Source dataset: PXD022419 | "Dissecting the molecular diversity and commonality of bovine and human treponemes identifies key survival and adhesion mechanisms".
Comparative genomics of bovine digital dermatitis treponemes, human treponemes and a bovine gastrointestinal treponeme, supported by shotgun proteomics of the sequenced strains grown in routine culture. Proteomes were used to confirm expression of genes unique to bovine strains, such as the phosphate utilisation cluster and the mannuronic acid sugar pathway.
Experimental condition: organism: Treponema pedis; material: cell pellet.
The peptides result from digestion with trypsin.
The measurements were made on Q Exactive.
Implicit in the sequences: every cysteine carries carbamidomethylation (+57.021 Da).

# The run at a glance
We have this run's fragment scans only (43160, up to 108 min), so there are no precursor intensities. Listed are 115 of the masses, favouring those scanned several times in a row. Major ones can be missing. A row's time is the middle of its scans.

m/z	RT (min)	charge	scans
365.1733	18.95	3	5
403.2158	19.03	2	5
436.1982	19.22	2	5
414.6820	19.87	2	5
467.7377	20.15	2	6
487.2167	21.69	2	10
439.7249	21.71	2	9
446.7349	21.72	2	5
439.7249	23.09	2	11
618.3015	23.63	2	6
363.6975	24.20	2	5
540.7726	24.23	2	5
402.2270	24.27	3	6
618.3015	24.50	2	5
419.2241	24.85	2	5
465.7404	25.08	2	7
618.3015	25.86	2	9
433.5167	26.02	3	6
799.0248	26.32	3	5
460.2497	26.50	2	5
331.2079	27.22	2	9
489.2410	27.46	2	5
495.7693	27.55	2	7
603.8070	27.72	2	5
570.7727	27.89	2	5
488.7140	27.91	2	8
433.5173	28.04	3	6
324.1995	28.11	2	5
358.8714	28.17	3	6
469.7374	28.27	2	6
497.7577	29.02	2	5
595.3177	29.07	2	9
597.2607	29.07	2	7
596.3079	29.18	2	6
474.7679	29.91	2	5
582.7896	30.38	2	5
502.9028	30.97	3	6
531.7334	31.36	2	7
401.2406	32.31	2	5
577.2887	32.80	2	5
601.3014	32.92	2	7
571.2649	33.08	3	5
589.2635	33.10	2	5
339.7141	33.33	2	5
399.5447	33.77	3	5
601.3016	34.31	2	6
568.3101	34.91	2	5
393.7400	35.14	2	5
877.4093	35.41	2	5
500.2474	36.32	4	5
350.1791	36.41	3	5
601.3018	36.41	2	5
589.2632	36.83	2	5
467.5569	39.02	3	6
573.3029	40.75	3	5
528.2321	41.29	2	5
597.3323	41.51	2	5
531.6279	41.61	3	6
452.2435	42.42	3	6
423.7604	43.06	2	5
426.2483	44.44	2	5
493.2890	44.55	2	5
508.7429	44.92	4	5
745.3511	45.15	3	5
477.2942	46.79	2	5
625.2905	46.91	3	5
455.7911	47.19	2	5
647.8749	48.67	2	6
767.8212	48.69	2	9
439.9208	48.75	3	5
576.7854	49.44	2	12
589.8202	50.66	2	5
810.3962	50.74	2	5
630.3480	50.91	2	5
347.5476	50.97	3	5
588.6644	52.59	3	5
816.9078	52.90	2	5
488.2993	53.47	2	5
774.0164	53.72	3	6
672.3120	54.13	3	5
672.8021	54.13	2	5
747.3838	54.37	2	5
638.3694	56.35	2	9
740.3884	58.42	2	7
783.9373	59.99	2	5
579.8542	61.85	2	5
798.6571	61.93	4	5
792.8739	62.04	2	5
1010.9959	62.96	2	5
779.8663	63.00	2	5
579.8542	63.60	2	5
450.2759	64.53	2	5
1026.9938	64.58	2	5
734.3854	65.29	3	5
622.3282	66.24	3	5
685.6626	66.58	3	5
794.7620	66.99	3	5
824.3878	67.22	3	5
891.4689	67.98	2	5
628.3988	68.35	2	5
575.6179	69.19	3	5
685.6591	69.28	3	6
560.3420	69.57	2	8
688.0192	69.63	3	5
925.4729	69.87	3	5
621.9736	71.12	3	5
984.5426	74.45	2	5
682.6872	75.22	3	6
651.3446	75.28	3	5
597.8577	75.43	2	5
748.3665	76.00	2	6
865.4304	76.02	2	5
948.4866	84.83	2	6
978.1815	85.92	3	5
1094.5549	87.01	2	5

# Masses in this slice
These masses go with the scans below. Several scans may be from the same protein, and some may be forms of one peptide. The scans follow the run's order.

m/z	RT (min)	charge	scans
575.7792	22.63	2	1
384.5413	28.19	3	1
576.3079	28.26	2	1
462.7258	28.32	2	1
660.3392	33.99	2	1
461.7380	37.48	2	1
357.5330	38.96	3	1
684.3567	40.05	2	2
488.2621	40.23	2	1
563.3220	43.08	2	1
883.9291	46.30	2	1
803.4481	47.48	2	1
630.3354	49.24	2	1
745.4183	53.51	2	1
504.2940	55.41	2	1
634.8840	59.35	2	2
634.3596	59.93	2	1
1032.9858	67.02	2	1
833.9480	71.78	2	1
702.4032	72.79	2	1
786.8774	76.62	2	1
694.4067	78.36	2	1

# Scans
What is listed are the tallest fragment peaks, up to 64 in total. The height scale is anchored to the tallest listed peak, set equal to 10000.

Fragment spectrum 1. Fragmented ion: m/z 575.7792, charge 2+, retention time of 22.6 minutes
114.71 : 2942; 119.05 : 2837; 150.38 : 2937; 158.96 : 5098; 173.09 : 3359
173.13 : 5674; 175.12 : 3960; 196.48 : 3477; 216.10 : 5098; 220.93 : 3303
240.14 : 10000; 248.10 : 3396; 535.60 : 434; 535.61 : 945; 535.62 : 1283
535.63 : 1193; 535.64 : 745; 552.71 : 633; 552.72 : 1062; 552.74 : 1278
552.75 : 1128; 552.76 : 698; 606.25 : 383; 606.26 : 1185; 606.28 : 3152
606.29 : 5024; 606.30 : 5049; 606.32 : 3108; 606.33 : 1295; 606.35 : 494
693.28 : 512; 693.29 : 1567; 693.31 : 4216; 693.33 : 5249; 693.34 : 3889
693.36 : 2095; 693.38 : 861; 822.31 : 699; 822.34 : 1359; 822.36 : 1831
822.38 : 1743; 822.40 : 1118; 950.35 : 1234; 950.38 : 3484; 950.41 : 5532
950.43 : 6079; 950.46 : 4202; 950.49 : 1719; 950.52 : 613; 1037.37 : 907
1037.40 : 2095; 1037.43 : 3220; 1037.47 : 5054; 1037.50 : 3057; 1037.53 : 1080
Assignments: y1 = 175.12 | y5 = 606.30 | y6 = 693.33 | y7 = 822.38 | y9 = 950.43 | y10 = 1037.47 | b3-H2O = 240.14 | a2 = 173.13 | int SGA = 216.10
Suggested sequence: LSGAESPNYGR (prob. 99%)

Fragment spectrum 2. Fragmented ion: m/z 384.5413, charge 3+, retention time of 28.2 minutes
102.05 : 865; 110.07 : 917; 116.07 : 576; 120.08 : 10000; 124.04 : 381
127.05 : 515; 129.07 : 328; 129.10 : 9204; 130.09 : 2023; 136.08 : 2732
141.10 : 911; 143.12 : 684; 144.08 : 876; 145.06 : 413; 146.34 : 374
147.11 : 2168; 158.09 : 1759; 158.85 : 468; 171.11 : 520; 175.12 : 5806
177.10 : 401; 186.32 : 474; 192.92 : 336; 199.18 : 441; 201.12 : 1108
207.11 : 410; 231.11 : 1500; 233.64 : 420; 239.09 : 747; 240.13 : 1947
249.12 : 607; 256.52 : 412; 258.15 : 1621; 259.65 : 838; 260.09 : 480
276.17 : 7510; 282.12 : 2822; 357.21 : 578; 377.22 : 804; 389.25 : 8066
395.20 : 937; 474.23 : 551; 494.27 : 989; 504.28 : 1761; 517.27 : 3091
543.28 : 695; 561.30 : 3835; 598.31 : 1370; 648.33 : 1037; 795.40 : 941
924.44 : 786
Assignments: y1 = 175.12 | y2 = 276.17 | y3 = 389.25 | y5 = 561.30 | y7 = 795.40 | y8 = 924.44 | b3 = 357.21 | b4 = 504.28 | b6 = 648.33 | y1-NH3 = 158.09 | int SG-H2O = 127.05 | int SG = 145.06 | int KE-H2O = 240.13 | int KE = 258.15 | int SGD = 260.09 | imm. E = 102.05 | imm. F = 120.08
Suggested sequence: VKEFSGDLTR (prob. 98%)

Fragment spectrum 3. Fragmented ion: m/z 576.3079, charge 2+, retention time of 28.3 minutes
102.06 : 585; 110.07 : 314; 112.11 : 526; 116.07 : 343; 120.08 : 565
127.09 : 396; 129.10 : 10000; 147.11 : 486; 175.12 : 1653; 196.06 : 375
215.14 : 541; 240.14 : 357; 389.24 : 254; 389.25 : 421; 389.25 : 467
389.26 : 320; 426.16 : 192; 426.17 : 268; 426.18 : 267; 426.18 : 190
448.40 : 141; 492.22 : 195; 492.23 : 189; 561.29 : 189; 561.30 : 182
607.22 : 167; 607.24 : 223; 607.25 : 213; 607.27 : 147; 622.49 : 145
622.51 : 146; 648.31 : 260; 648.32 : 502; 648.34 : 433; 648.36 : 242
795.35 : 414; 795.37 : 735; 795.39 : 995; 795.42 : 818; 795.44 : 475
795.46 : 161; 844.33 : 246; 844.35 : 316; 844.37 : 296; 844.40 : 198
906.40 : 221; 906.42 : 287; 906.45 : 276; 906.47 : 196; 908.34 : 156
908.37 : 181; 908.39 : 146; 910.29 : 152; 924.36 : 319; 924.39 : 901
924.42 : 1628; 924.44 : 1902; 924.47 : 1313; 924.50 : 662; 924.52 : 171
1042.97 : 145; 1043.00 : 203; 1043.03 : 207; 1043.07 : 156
The same neutral mass as scan 2, at another charge and at about the same time. Recurring here: scan 2's b6, y1, y3, y5, y7 and y8.
Assignments: y1 = 175.12 | y3 = 389.25 | y5 = 561.30 | y6 = 648.32 | y7 = 795.39 | y8 = 924.44 | b6 = 648.34 | y8-H2O = 906.42 | imm. E = 102.06 | imm. F = 120.08
Suggested sequence: VKEFSGDLTR (prob. 99%)

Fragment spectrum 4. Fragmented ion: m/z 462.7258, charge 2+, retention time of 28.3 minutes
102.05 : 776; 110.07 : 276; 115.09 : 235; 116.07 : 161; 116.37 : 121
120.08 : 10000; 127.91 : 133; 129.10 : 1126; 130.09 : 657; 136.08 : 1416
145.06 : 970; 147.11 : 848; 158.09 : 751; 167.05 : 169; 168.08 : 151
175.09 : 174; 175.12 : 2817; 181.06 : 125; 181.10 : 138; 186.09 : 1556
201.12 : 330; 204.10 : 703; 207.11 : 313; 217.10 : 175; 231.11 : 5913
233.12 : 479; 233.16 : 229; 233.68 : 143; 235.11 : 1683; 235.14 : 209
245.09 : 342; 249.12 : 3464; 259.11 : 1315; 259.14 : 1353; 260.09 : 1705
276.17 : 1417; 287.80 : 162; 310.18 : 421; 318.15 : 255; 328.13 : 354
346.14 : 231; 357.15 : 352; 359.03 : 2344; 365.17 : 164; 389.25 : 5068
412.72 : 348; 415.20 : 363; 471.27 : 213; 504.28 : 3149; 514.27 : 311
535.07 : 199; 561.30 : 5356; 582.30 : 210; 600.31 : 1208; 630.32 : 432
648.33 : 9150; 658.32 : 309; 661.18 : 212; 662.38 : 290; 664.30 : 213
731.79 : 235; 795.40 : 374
Compared with scan 3, this peptide measures about 227.16 Da lighter. The peaks in common include scan 3's y1, y3, y5, y6 and y7.
Assignments: y1 = 175.12 | y2 = 276.17 | y3 = 389.25 | y4 = 504.28 | y5 = 561.30 | y6 = 648.33 | y7 = 795.40 | y1-NH3 = 158.09 | y2-NH3 = 259.14 | y6-H2O = 630.32 | b2-H2O = 259.11 | b3-H2O = 346.14 | a1 = 102.05 | a2 = 249.12 | int SG = 145.06 | int FS-CO = 207.11 | int FS-H2O = 217.10 | int FS = 235.11 | int SGD = 260.09 | imm. F = 120.08
Suggested sequence: EFSGDLTR (prob. 99%)

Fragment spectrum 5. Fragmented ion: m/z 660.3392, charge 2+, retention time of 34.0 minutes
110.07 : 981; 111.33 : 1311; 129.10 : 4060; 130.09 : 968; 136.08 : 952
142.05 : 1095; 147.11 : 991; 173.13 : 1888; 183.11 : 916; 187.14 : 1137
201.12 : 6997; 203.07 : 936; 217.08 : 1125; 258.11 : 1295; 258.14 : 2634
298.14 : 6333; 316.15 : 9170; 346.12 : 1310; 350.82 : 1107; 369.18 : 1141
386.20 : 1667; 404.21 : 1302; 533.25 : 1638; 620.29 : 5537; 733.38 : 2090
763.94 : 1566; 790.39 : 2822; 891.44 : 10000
Assignments: y1 = 147.11 | y3 = 404.21 | y4 = 533.25 | y5 = 620.29 | y6 = 733.38 | y7 = 790.39 | y8 = 891.44 | b2 = 201.12 | b3 = 316.15 | y1-H2O = 129.10 | y1-NH3 = 130.09 | y2-NH3 = 258.14 | y3-H2O = 386.20 | b2-H2O = 183.11 | b3-H2O = 298.14 | a2 = 173.13 | int SD = 203.07 | int SE = 217.08 | int EQ = 258.11 | int SEE = 346.12
Suggested sequence: LSDITGISEEQK (prob. 99%)

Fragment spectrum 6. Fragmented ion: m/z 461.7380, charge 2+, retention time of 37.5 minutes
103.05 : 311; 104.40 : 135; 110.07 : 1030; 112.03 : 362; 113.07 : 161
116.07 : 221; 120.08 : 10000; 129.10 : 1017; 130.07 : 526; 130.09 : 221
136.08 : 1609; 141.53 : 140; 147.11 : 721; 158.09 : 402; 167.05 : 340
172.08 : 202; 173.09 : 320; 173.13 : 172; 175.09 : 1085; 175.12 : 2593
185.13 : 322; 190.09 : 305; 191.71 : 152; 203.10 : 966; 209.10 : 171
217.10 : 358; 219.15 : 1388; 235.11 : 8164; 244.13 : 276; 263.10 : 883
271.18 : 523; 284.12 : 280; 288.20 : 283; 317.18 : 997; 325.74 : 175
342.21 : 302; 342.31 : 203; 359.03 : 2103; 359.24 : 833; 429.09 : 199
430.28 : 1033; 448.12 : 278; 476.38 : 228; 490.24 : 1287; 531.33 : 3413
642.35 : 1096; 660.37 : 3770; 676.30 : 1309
Assignments: y1 = 175.12 | y2 = 288.20 | y3 = 359.24 | y4 = 430.28 | y5 = 531.33 | y6 = 660.37 | b2 = 263.10 | y1-NH3 = 158.09 | y2-NH3 = 271.18 | y3-NH3 = 342.21 | y6-H2O = 642.35 | a2 = 235.11 | int TA = 173.09 | int AL = 185.13 | int TAA = 244.13 | imm. F = 120.08
Suggested sequence: DFETAALR (prob. 95%)

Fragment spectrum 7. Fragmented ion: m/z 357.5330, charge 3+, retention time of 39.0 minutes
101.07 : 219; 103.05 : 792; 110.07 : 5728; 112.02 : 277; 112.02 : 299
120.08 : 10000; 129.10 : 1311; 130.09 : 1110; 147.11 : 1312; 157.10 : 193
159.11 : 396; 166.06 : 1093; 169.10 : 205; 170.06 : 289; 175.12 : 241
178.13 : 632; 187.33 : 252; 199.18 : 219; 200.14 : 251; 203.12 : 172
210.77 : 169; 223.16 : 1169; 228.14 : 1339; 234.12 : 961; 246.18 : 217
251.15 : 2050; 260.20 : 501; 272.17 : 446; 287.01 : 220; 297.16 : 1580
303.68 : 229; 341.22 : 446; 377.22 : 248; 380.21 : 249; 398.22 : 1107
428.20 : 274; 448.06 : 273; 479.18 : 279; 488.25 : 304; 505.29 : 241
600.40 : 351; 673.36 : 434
Assignments: y1 = 147.11 | y2 = 246.18 | y3 = 377.22 | y4 = 505.29 | y6 = 673.36 | b3 = 398.22 | y1-H2O = 129.10 | y1-NH3 = 130.09 | y4-NH3 = 488.25 | b3-H2O = 380.21 | int PA = 169.10 | int LH-CO = 223.16 | int LH = 251.15 | int PAQ = 297.16 | int PAQM = 428.20 | imm. Q = 101.07 | imm. H = 110.07 | imm. F = 120.08
Suggested sequence: FLHPAQMVK (prob. 99%)

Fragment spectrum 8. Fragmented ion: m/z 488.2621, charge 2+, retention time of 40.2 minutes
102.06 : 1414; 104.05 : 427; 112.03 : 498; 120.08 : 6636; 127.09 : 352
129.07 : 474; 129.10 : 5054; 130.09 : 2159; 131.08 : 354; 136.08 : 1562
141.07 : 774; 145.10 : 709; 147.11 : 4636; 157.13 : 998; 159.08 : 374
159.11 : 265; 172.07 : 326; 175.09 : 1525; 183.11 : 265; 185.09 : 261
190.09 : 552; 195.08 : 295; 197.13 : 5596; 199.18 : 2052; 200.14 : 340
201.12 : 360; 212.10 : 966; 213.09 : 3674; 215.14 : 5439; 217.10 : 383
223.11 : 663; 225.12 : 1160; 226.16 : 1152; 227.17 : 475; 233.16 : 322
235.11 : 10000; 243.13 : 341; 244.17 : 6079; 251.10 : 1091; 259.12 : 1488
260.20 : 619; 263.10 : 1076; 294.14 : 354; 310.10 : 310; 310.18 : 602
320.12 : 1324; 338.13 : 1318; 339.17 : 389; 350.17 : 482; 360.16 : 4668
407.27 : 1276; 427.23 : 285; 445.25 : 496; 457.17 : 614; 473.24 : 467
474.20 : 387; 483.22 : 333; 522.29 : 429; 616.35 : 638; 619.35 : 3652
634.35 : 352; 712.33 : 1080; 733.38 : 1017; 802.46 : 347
Assignments: y1 = 147.11 | y2 = 260.20 | y3 = 407.27 | y4 = 522.29 | y5 = 619.35 | y5^2 = 310.18 | y6 = 733.38 | b2 = 243.13 | y1-H2O = 129.10 | y1-NH3 = 130.09 | b2-H2O = 225.12 | b3-H2O = 339.17 | a1 = 102.06 | a2 = 215.14 | int PDF = 360.16 | int PDFI = 473.24 | int NPDF = 474.20 | imm. F = 120.08
Suggested sequence: ELNPDFIK (prob. 99%)

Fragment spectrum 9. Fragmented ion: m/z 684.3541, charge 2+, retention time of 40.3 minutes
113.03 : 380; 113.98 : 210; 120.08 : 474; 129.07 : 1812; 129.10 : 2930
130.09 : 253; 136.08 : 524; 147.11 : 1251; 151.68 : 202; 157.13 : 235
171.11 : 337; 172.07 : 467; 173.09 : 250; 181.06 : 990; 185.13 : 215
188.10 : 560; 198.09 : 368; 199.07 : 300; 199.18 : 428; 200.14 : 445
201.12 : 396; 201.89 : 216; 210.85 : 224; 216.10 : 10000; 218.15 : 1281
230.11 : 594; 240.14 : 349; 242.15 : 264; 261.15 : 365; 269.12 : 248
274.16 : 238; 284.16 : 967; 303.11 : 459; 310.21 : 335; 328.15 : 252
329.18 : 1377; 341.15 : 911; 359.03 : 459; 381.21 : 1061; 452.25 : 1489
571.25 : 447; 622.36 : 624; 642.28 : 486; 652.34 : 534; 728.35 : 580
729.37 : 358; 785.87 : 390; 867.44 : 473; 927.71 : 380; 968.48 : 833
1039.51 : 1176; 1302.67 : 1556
Assignments: y1 = 147.11 | y2 = 218.15 | y3 = 381.21 | y4 = 452.25 | y6 = 622.36 | y8 = 867.44 | y9 = 968.48 | y10 = 1039.51 | b2 = 216.10 | b3 = 329.18 | y1-H2O = 129.10 | y1-NH3 = 130.09 | y2-H2O = 200.14 | y2-NH3 = 201.12 | b2-H2O = 198.09 | b2-NH3 = 199.07 | b7-H2O = 728.35 | a2 = 188.10 | int IA-CO = 157.13 | int GI = 171.11 | int AT = 173.09 | int IA = 185.13 | int GIA = 242.15 | int NMG = 303.11 | imm. Y = 136.08
Suggested sequence: TNIATNMGIAYAK (prob. 99%)

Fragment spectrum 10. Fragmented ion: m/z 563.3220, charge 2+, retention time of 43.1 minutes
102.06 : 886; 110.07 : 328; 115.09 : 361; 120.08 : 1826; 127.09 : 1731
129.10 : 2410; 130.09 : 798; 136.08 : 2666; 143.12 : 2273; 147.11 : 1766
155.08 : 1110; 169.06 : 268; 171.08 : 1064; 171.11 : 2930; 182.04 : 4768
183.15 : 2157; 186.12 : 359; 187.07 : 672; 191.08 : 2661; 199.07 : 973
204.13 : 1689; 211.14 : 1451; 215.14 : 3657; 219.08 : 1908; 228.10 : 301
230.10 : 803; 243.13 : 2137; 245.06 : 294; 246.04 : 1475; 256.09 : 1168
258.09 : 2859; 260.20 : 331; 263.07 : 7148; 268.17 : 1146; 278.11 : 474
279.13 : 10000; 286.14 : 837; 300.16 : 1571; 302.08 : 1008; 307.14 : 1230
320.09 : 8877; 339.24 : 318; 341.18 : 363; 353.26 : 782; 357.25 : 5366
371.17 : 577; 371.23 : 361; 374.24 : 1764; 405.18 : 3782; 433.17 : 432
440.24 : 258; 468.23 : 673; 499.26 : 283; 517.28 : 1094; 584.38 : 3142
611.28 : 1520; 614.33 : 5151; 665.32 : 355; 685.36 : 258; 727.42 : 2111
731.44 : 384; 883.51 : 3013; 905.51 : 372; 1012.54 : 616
Assignments: y1 = 147.11 | y2 = 260.20 | y3 = 357.25 | y4 = 517.28 | y5 = 614.33 | y6 = 727.42 | y8 = 883.51 | y9 = 1012.54 | b2 = 243.13 | b3 = 300.16 | y1-H2O = 129.10 | y1-NH3 = 130.09 | y3-H2O = 339.24 | a2 = 215.14 | int EGV = 286.14 | int LPC = 371.17 | int LPCP = 468.23 | imm. E = 102.06
Suggested sequence: IEGVLPCPIK (prob. 99%)

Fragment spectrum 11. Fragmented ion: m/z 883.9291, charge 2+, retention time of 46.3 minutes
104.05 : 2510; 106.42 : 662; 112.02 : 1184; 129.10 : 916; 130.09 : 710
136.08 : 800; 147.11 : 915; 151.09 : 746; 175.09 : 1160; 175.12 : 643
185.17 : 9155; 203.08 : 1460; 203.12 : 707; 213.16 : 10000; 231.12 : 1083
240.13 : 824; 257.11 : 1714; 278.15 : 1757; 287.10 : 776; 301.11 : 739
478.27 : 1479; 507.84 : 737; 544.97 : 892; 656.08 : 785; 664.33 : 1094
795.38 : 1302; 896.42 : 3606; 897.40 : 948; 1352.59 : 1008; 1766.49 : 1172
Assignments: y1 = 147.11 | y2 = 278.15 | y4 = 478.27 | y6 = 664.33 | y7 = 795.38 | y8 = 896.42 | b2 = 213.16 | y1-H2O = 129.10 | y1-NH3 = 130.09 | a2 = 185.17 | int MA-CO = 175.09 | int MA = 203.08 | int VM-CO = 203.12 | int VM = 231.12 | int DGQ = 301.11 | imm. M = 104.05
Suggested sequence: IVMAGDGQVTMGETVMK (prob. 99%)

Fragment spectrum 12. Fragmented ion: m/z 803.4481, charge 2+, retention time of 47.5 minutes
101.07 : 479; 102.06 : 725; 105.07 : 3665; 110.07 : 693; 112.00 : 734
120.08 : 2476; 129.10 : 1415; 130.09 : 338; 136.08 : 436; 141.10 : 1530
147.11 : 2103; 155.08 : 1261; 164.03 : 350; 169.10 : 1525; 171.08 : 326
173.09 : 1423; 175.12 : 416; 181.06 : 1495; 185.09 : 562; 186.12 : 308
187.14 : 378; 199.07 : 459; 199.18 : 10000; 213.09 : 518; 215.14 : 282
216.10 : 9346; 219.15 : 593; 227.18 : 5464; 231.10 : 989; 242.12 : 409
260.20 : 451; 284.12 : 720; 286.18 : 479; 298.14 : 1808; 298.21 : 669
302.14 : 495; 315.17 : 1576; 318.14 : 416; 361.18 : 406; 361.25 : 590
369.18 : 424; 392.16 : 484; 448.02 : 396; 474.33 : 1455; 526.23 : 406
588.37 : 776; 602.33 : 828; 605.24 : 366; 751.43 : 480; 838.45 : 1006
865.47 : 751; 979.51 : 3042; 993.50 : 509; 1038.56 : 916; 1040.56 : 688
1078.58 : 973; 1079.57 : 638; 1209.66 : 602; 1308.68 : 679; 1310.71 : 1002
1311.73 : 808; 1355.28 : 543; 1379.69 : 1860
Assignments: y1 = 147.11 | y2 = 260.20 | y3 = 361.25 | y4 = 474.33 | y5 = 588.37 | y6 = 751.43 | y7 = 865.47 | y8 = 979.51 | y9 = 1078.58 | y11 = 1308.68 | y12 = 1379.69 | b2 = 227.18 | b3 = 298.21 | y1-H2O = 129.10 | y1-NH3 = 130.09 | a2 = 199.18 | int ATE-H2O = 284.12 | int IAT = 286.18 | int ATE = 302.14 | int NNY = 392.16 | imm. E = 102.06 | imm. Y = 136.08
Suggested sequence: IIATEVNNYNLTLK (prob. 99%)

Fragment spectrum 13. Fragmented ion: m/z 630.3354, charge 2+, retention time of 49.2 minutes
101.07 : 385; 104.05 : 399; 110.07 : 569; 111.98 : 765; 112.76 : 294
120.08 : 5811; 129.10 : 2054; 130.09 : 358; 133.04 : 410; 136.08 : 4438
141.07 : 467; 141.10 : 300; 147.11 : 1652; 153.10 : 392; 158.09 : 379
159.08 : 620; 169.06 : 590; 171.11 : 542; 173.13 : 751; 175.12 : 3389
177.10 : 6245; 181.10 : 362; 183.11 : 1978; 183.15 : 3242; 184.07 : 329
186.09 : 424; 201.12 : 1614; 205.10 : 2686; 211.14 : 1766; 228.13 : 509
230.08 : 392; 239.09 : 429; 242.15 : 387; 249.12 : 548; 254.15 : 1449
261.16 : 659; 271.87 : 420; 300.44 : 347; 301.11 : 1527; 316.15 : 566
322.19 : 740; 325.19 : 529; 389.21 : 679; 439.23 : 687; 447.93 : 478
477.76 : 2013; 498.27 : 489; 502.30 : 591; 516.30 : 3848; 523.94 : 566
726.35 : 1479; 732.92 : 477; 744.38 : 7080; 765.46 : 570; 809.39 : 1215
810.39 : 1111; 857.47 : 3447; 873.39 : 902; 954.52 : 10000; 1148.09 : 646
Assignments: y1 = 175.12 | y4 = 516.30 | y7 = 857.47 | y8^2 = 477.76 | b2 = 205.10 | y1-NH3 = 158.09 | b5-H2O = 498.27 | b7-H2O = 726.35 | a2 = 177.10 | int PL-CO = 183.15 | int PL = 211.14 | int LN = 228.13 | int FT = 249.12 | int PLN = 325.19 | int PLNN = 439.23 | imm. M = 104.05 | imm. F = 120.08
Suggested sequence: GFTPLNNPIMR (prob. 99%)

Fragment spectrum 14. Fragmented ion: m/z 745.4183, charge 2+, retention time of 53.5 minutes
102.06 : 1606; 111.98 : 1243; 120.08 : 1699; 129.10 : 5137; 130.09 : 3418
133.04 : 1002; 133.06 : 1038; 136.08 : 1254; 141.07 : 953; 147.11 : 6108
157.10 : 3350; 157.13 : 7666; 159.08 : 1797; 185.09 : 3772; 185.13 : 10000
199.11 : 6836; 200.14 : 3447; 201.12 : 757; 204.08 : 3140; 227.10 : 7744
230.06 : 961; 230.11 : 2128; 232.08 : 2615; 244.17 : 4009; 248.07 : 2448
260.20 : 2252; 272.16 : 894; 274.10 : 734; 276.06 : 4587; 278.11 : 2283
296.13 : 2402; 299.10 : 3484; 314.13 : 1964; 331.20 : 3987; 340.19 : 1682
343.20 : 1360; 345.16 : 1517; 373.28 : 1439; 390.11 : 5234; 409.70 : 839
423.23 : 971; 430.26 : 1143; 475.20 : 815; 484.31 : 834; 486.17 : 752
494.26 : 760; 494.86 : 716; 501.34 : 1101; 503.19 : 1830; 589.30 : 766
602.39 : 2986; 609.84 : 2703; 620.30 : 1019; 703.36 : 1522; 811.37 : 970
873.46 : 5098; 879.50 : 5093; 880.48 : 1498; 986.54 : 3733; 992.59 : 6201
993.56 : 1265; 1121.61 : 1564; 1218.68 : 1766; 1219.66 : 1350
Assignments: y1 = 147.11 | y2 = 260.20 | y3 = 373.28 | y4 = 501.34 | y5 = 602.39 | y7 = 879.50 | y8 = 992.59 | y9 = 1121.61 | y10 = 1218.68 | y10^2 = 609.84 | b2 = 185.13 | b3 = 272.16 | y1-H2O = 129.10 | y1-NH3 = 130.09 | y4-NH3 = 484.31 | a2 = 157.13 | a3 = 244.17 | int SPE-H2O = 296.13 | int SPE = 314.13 | int PEL = 340.19 | int TQL = 343.20 | imm. E = 102.06 | imm. Y = 136.08
Suggested sequence: IASPELNYTQLLK (prob. 99%)

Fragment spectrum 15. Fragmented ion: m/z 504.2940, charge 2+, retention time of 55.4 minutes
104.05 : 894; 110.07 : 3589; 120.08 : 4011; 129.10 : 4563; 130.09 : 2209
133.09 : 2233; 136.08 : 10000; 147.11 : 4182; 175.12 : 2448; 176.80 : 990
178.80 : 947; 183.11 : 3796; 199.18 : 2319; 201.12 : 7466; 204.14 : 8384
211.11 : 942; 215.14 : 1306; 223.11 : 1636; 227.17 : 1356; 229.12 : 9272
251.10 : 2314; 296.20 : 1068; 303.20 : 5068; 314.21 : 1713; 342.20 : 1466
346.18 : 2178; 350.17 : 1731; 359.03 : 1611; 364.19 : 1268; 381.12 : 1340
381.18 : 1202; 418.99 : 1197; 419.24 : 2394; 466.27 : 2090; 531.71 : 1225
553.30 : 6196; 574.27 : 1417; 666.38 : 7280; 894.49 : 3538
Assignments: y1 = 147.11 | y2 = 204.14 | y3 = 303.20 | y4 = 466.27 | y5 = 553.30 | y6 = 666.38 | y8 = 894.49 | b2 = 229.12 | b3 = 342.20 | y1-H2O = 129.10 | y1-NH3 = 130.09 | b2-H2O = 211.11 | a2 = 201.12 | a3 = 314.21 | int IL-CO = 199.18 | int SY-CO = 223.11 | int IL = 227.17 | int SY = 251.10 | int LSY-H2O = 346.18 | int SYV = 350.17 | int LSY = 364.19 | imm. Y = 136.08
Suggested sequence: IDILSYVGK (prob. 99%)

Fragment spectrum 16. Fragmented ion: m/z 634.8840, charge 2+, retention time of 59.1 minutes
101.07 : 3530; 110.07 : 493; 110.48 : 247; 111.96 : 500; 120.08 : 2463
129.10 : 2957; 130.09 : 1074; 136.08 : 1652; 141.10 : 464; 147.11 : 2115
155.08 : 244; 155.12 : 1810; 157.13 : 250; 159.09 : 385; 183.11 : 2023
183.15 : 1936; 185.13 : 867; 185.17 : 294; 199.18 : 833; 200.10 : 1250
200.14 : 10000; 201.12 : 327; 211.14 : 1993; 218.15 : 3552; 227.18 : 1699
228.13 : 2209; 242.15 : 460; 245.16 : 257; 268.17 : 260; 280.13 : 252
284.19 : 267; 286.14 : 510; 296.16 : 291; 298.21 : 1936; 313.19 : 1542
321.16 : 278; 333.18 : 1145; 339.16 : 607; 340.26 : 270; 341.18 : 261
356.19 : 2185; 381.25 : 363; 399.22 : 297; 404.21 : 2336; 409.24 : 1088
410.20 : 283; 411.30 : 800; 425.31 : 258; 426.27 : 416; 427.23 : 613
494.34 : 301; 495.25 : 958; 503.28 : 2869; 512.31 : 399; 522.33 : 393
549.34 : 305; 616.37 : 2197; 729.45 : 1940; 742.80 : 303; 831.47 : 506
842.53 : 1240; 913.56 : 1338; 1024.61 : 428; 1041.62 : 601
Assignments: y1 = 147.11 | y2 = 218.15 | y3 = 333.18 | y4 = 404.21 | y5 = 503.28 | y6 = 616.37 | y7 = 729.45 | y8 = 842.53 | y9 = 913.56 | y10 = 1041.62 | b2 = 228.13 | b3 = 356.19 | b4 = 427.23 | y1-H2O = 129.10 | y1-NH3 = 130.09 | y2-NH3 = 201.12 | y10-NH3 = 1024.61 | y10-H2O^2 = 512.31 | b3-NH3 = 339.16 | b4-NH3 = 410.20 | a2 = 200.14 | int AL-CO = 157.13 | int AL = 185.13 | int LL-CO = 199.18 | int QA = 200.10 | int LL = 227.18 | int LQ = 242.15 | int LVA = 284.19 | int VAD = 286.14 | int ALL = 298.21 | int LQA = 313.19 | int LLL = 340.26 | int LVAD = 399.22 | int ALLL = 411.30 | int LQAL = 426.27 | imm. Q = 101.07
Suggested sequence: NLQALLLVADAK (prob. 99%)

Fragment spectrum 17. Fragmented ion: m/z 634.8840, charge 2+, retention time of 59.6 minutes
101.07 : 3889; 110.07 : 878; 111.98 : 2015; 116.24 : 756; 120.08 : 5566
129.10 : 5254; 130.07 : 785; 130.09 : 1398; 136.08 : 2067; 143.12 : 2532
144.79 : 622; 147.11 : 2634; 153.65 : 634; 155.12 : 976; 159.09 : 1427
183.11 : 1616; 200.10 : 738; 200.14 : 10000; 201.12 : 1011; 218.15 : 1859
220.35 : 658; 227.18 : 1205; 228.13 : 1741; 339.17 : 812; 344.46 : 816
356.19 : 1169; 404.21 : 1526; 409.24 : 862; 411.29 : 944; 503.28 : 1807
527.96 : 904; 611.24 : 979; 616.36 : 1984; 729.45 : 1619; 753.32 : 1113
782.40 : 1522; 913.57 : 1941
The same precursor as scan 16 and at about the same time. Shared peaks include scan 16's b3, y1, y2, y4, y5, y6, y7 and y9.
Assignments: y1 = 147.11 | y2 = 218.15 | y4 = 404.21 | y5 = 503.28 | y6 = 616.36 | y7 = 729.45 | y9 = 913.57 | b2 = 228.13 | b3 = 356.19 | y1-H2O = 129.10 | y1-NH3 = 130.09 | y2-NH3 = 201.12 | b3-NH3 = 339.17 | a2 = 200.14 | int QA = 200.10 | int LL = 227.18 | int ALLL = 411.29 | imm. Q = 101.07
Suggested sequence: NLQALLLVADAK (prob. 99%)

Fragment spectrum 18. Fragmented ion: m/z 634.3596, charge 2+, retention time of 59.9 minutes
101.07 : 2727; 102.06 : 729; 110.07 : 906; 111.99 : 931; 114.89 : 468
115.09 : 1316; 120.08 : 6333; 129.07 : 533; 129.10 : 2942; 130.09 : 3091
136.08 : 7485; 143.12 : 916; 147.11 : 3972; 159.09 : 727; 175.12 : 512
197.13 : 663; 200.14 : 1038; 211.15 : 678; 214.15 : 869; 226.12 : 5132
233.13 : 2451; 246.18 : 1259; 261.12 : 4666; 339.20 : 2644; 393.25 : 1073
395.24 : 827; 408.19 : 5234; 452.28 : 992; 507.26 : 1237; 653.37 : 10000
Assignments: y1 = 147.11 | y2 = 246.18 | y3 = 393.25 | y5 = 653.37 | b2 = 261.12 | y1-H2O = 129.10 | y1-NH3 = 130.09 | a2 = 233.13 | int IP = 211.15 | int PQ = 226.12 | int PQL = 339.20 | int PYF = 408.19 | int PQLI = 452.28 | int PYFV = 507.26 | imm. Q = 101.07 | imm. F = 120.08 | imm. Y = 136.08
Suggested sequence: YPQLIPYFVK (prob. 85%); other (prob. 15%)

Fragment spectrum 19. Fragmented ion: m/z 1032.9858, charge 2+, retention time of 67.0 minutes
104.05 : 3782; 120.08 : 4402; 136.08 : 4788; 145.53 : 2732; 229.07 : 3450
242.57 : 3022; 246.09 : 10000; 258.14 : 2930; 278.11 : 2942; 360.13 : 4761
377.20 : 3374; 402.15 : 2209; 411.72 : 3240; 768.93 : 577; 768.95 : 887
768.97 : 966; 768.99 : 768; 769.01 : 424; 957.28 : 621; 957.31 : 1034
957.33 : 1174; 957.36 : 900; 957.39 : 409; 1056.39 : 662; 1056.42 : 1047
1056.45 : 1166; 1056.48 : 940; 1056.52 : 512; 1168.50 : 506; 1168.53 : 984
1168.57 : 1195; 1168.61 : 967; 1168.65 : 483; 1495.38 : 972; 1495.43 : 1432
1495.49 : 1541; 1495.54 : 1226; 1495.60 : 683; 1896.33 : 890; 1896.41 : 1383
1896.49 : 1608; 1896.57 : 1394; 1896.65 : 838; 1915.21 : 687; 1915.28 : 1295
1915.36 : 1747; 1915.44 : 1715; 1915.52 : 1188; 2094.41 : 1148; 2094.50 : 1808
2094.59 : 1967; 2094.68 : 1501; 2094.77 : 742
Assignments: y3 = 377.20 | y10 = 1168.57 | b2 = 246.09 | b3 = 360.13 | y2-H2O = 258.14 | b2-NH3 = 229.07 | int NY = 278.11 | imm. M = 104.05 | imm. F = 120.08 | imm. Y = 136.08
Suggested sequence: MNNYFNLTDTVFEVTEK (prob. 90%)

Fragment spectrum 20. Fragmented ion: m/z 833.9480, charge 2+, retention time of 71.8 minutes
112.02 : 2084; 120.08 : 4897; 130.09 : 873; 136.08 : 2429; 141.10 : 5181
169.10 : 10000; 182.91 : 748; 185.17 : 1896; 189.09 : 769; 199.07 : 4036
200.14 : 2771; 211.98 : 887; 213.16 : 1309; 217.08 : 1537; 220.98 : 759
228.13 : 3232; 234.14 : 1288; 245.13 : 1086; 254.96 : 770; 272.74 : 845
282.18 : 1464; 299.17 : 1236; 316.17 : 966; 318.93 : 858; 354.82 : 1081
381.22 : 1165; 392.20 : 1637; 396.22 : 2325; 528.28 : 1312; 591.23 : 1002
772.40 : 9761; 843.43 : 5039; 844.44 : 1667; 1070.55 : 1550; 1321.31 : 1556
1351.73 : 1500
Assignments: y2 = 234.14 | y3 = 381.22 | y4 = 528.28 | y6 = 772.40 | y7 = 843.43 | y9 = 1070.55 | y12 = 1351.73 | b2 = 217.08 | y1-NH3 = 130.09 | b2-H2O = 199.07 | a2 = 189.09 | int PA-CO = 141.10 | int PA = 169.10 | int IN-CO = 200.14 | int IN = 228.13 | int PAI = 282.18 | int AIN = 299.17 | int APF = 316.17 | int PFF = 392.20 | int PAIN = 396.22 | imm. F = 120.08
Suggested sequence: ESVPAINIAPFFFSK (prob. 99%)

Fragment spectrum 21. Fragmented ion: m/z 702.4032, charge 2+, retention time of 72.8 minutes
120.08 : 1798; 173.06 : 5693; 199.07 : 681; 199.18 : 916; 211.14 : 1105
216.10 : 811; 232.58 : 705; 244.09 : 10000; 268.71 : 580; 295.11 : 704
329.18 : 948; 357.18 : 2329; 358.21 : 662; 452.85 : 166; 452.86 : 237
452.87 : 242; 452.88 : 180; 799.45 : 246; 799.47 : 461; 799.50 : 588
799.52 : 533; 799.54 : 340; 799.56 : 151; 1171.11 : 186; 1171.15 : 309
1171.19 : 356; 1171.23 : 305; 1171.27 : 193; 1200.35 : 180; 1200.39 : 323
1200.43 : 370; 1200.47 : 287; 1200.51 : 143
Assignments: b2 = 173.06 | b3 = 244.09 | b4 = 357.18 | a3 = 216.10 | a4 = 329.18 | int PI = 211.14 | int FM(ox) = 295.11 | int PIF = 358.21 | imm. F = 120.08
Suggested sequence: DGAIIAPIFM(ox)LVK (prob. 30%); other (prob. 70%)

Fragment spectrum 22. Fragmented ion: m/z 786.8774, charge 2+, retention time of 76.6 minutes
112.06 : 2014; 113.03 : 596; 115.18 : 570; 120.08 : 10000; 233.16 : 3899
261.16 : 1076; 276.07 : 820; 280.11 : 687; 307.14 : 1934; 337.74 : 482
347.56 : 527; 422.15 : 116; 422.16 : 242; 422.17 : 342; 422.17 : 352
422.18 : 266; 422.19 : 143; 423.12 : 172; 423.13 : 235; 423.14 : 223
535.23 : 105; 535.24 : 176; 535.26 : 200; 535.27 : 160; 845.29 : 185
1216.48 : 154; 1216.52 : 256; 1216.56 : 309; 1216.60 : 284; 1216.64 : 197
Assignments: y2 = 307.14 | y3 = 422.17 | y4 = 535.26 | b2 = 261.16 | a2 = 233.16 | int DC = 276.07 | int DCF = 423.13 | imm. F = 120.08
Suggested sequence: FLDCFLELIDCK (prob. 90%)

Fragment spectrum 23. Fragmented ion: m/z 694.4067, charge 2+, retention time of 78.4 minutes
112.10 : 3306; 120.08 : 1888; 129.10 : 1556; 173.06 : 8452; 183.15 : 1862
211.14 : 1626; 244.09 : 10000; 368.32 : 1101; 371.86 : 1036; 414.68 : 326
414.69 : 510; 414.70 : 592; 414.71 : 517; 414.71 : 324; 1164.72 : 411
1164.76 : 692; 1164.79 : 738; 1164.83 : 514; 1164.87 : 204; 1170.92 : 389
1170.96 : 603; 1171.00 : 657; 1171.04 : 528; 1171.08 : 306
Assignments: b2 = 173.06 | b3 = 244.09 | y1-H2O = 129.10 | int PI-CO = 183.15 | int PI = 211.14 | imm. F = 120.08
Suggested sequence: DGAIIAPIFMLVK (prob. 35%); other (prob. 65%)

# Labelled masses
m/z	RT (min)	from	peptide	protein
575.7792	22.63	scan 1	LSGAESPNYGR	NeuB (S5ZZ09)
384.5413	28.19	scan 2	VKEFSGDLTR	hslV
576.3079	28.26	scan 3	VKEFSGDLTR	hslV
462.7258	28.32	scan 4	EFSGDLTR	hslV
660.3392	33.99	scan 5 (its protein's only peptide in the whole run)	LSDITGISEEQK	Uncharacterized protein (S6A1H6) (rests on one peptide)
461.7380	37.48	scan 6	DFETAALR	DUF1858 domain-containing protein (S5ZWX6)
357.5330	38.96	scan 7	FLHPAQMVK	DUF1858 domain-containing protein (S5ZWX6)
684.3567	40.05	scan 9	TNIATNMGIAYAK	fleN
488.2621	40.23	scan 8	ELNPDFIK	NeuB (S5ZZ09)
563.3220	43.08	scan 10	IEGVLPCPIK	DUF1858 domain-containing protein (S5ZWX6)
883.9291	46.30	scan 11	IVMAGDGQVTMGETVMK	hslV
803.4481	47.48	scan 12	IIATEVNNYNLTLK	fleN
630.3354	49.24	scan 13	GFTPLNNPIMR	DUF1858 domain-containing protein (S5ZWX6)
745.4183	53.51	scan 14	IASPELNYTQLLK	NeuB (S5ZZ09)
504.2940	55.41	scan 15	IDILSYVGK	PD-(D/E)XK nuclease superfamily protein (S5ZK66)
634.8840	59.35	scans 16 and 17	NLQALLLVADAK	hslV
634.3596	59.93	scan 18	YPQLIPYFVK	DUF1858 domain-containing protein (S5ZWX6)
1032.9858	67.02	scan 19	MNNYFNLTDTVFEVTEK	DUF1858 domain-containing protein (S5ZWX6)
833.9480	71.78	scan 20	ESVPAINIAPFFFSK	DUF1858 domain-containing protein (S5ZWX6)
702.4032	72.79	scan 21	DGAIIAPIFM(ox)LVK (only a guess)	DUF1858 domain-containing protein (S5ZWX6), if the peptide is right
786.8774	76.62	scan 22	FLDCFLELIDCK	PD-(D/E)XK nuclease superfamily protein (S5ZK66)
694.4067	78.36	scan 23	DGAIIAPIFMLVK (only a guess)	DUF1858 domain-containing protein (S5ZWX6), if the peptide is right

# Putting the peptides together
- Scans 1, 8 and 14: 3 peptides of NeuB (TPE_0907, S5ZZ09, Treponema pedis). These scans cover residues 128-148 and 308-318 of its 385 residues.
- Scans 2, 3, 4, 11, 16 and 17: 4 peptides of ATP-dependent protease subunit HslV (hslV, S6A4N5, Treponema pedis). These scans cover residues 19-35, 71-80 and 97-108 of its 178 residues.
- Scans 6, 7, 10, 13, 18, 19 and 20: 7 peptides of DUF1858 domain-containing protein (TPE_2466, S5ZWX6, Treponema pedis). These scans cover residues 1-27, 29-39, 101-110, 291-299, 303-317 and 413-420 of its 421 residues. Scans 21 and 23 may belong here too.
- Scans 9 and 12: 2 peptides of Flagellar synthesis regulator FleN (fleN, S6A2Y7, Treponema pedis). These scans cover residues 48-60 and 188-201 of its 298 residues.
- Scans 15 and 22: 2 peptides of PD-(D/E)XK nuclease superfamily protein (TPE_0471, S5ZK66, Treponema pedis). These scans cover residues 85-96 and 169-177 of its 410 residues.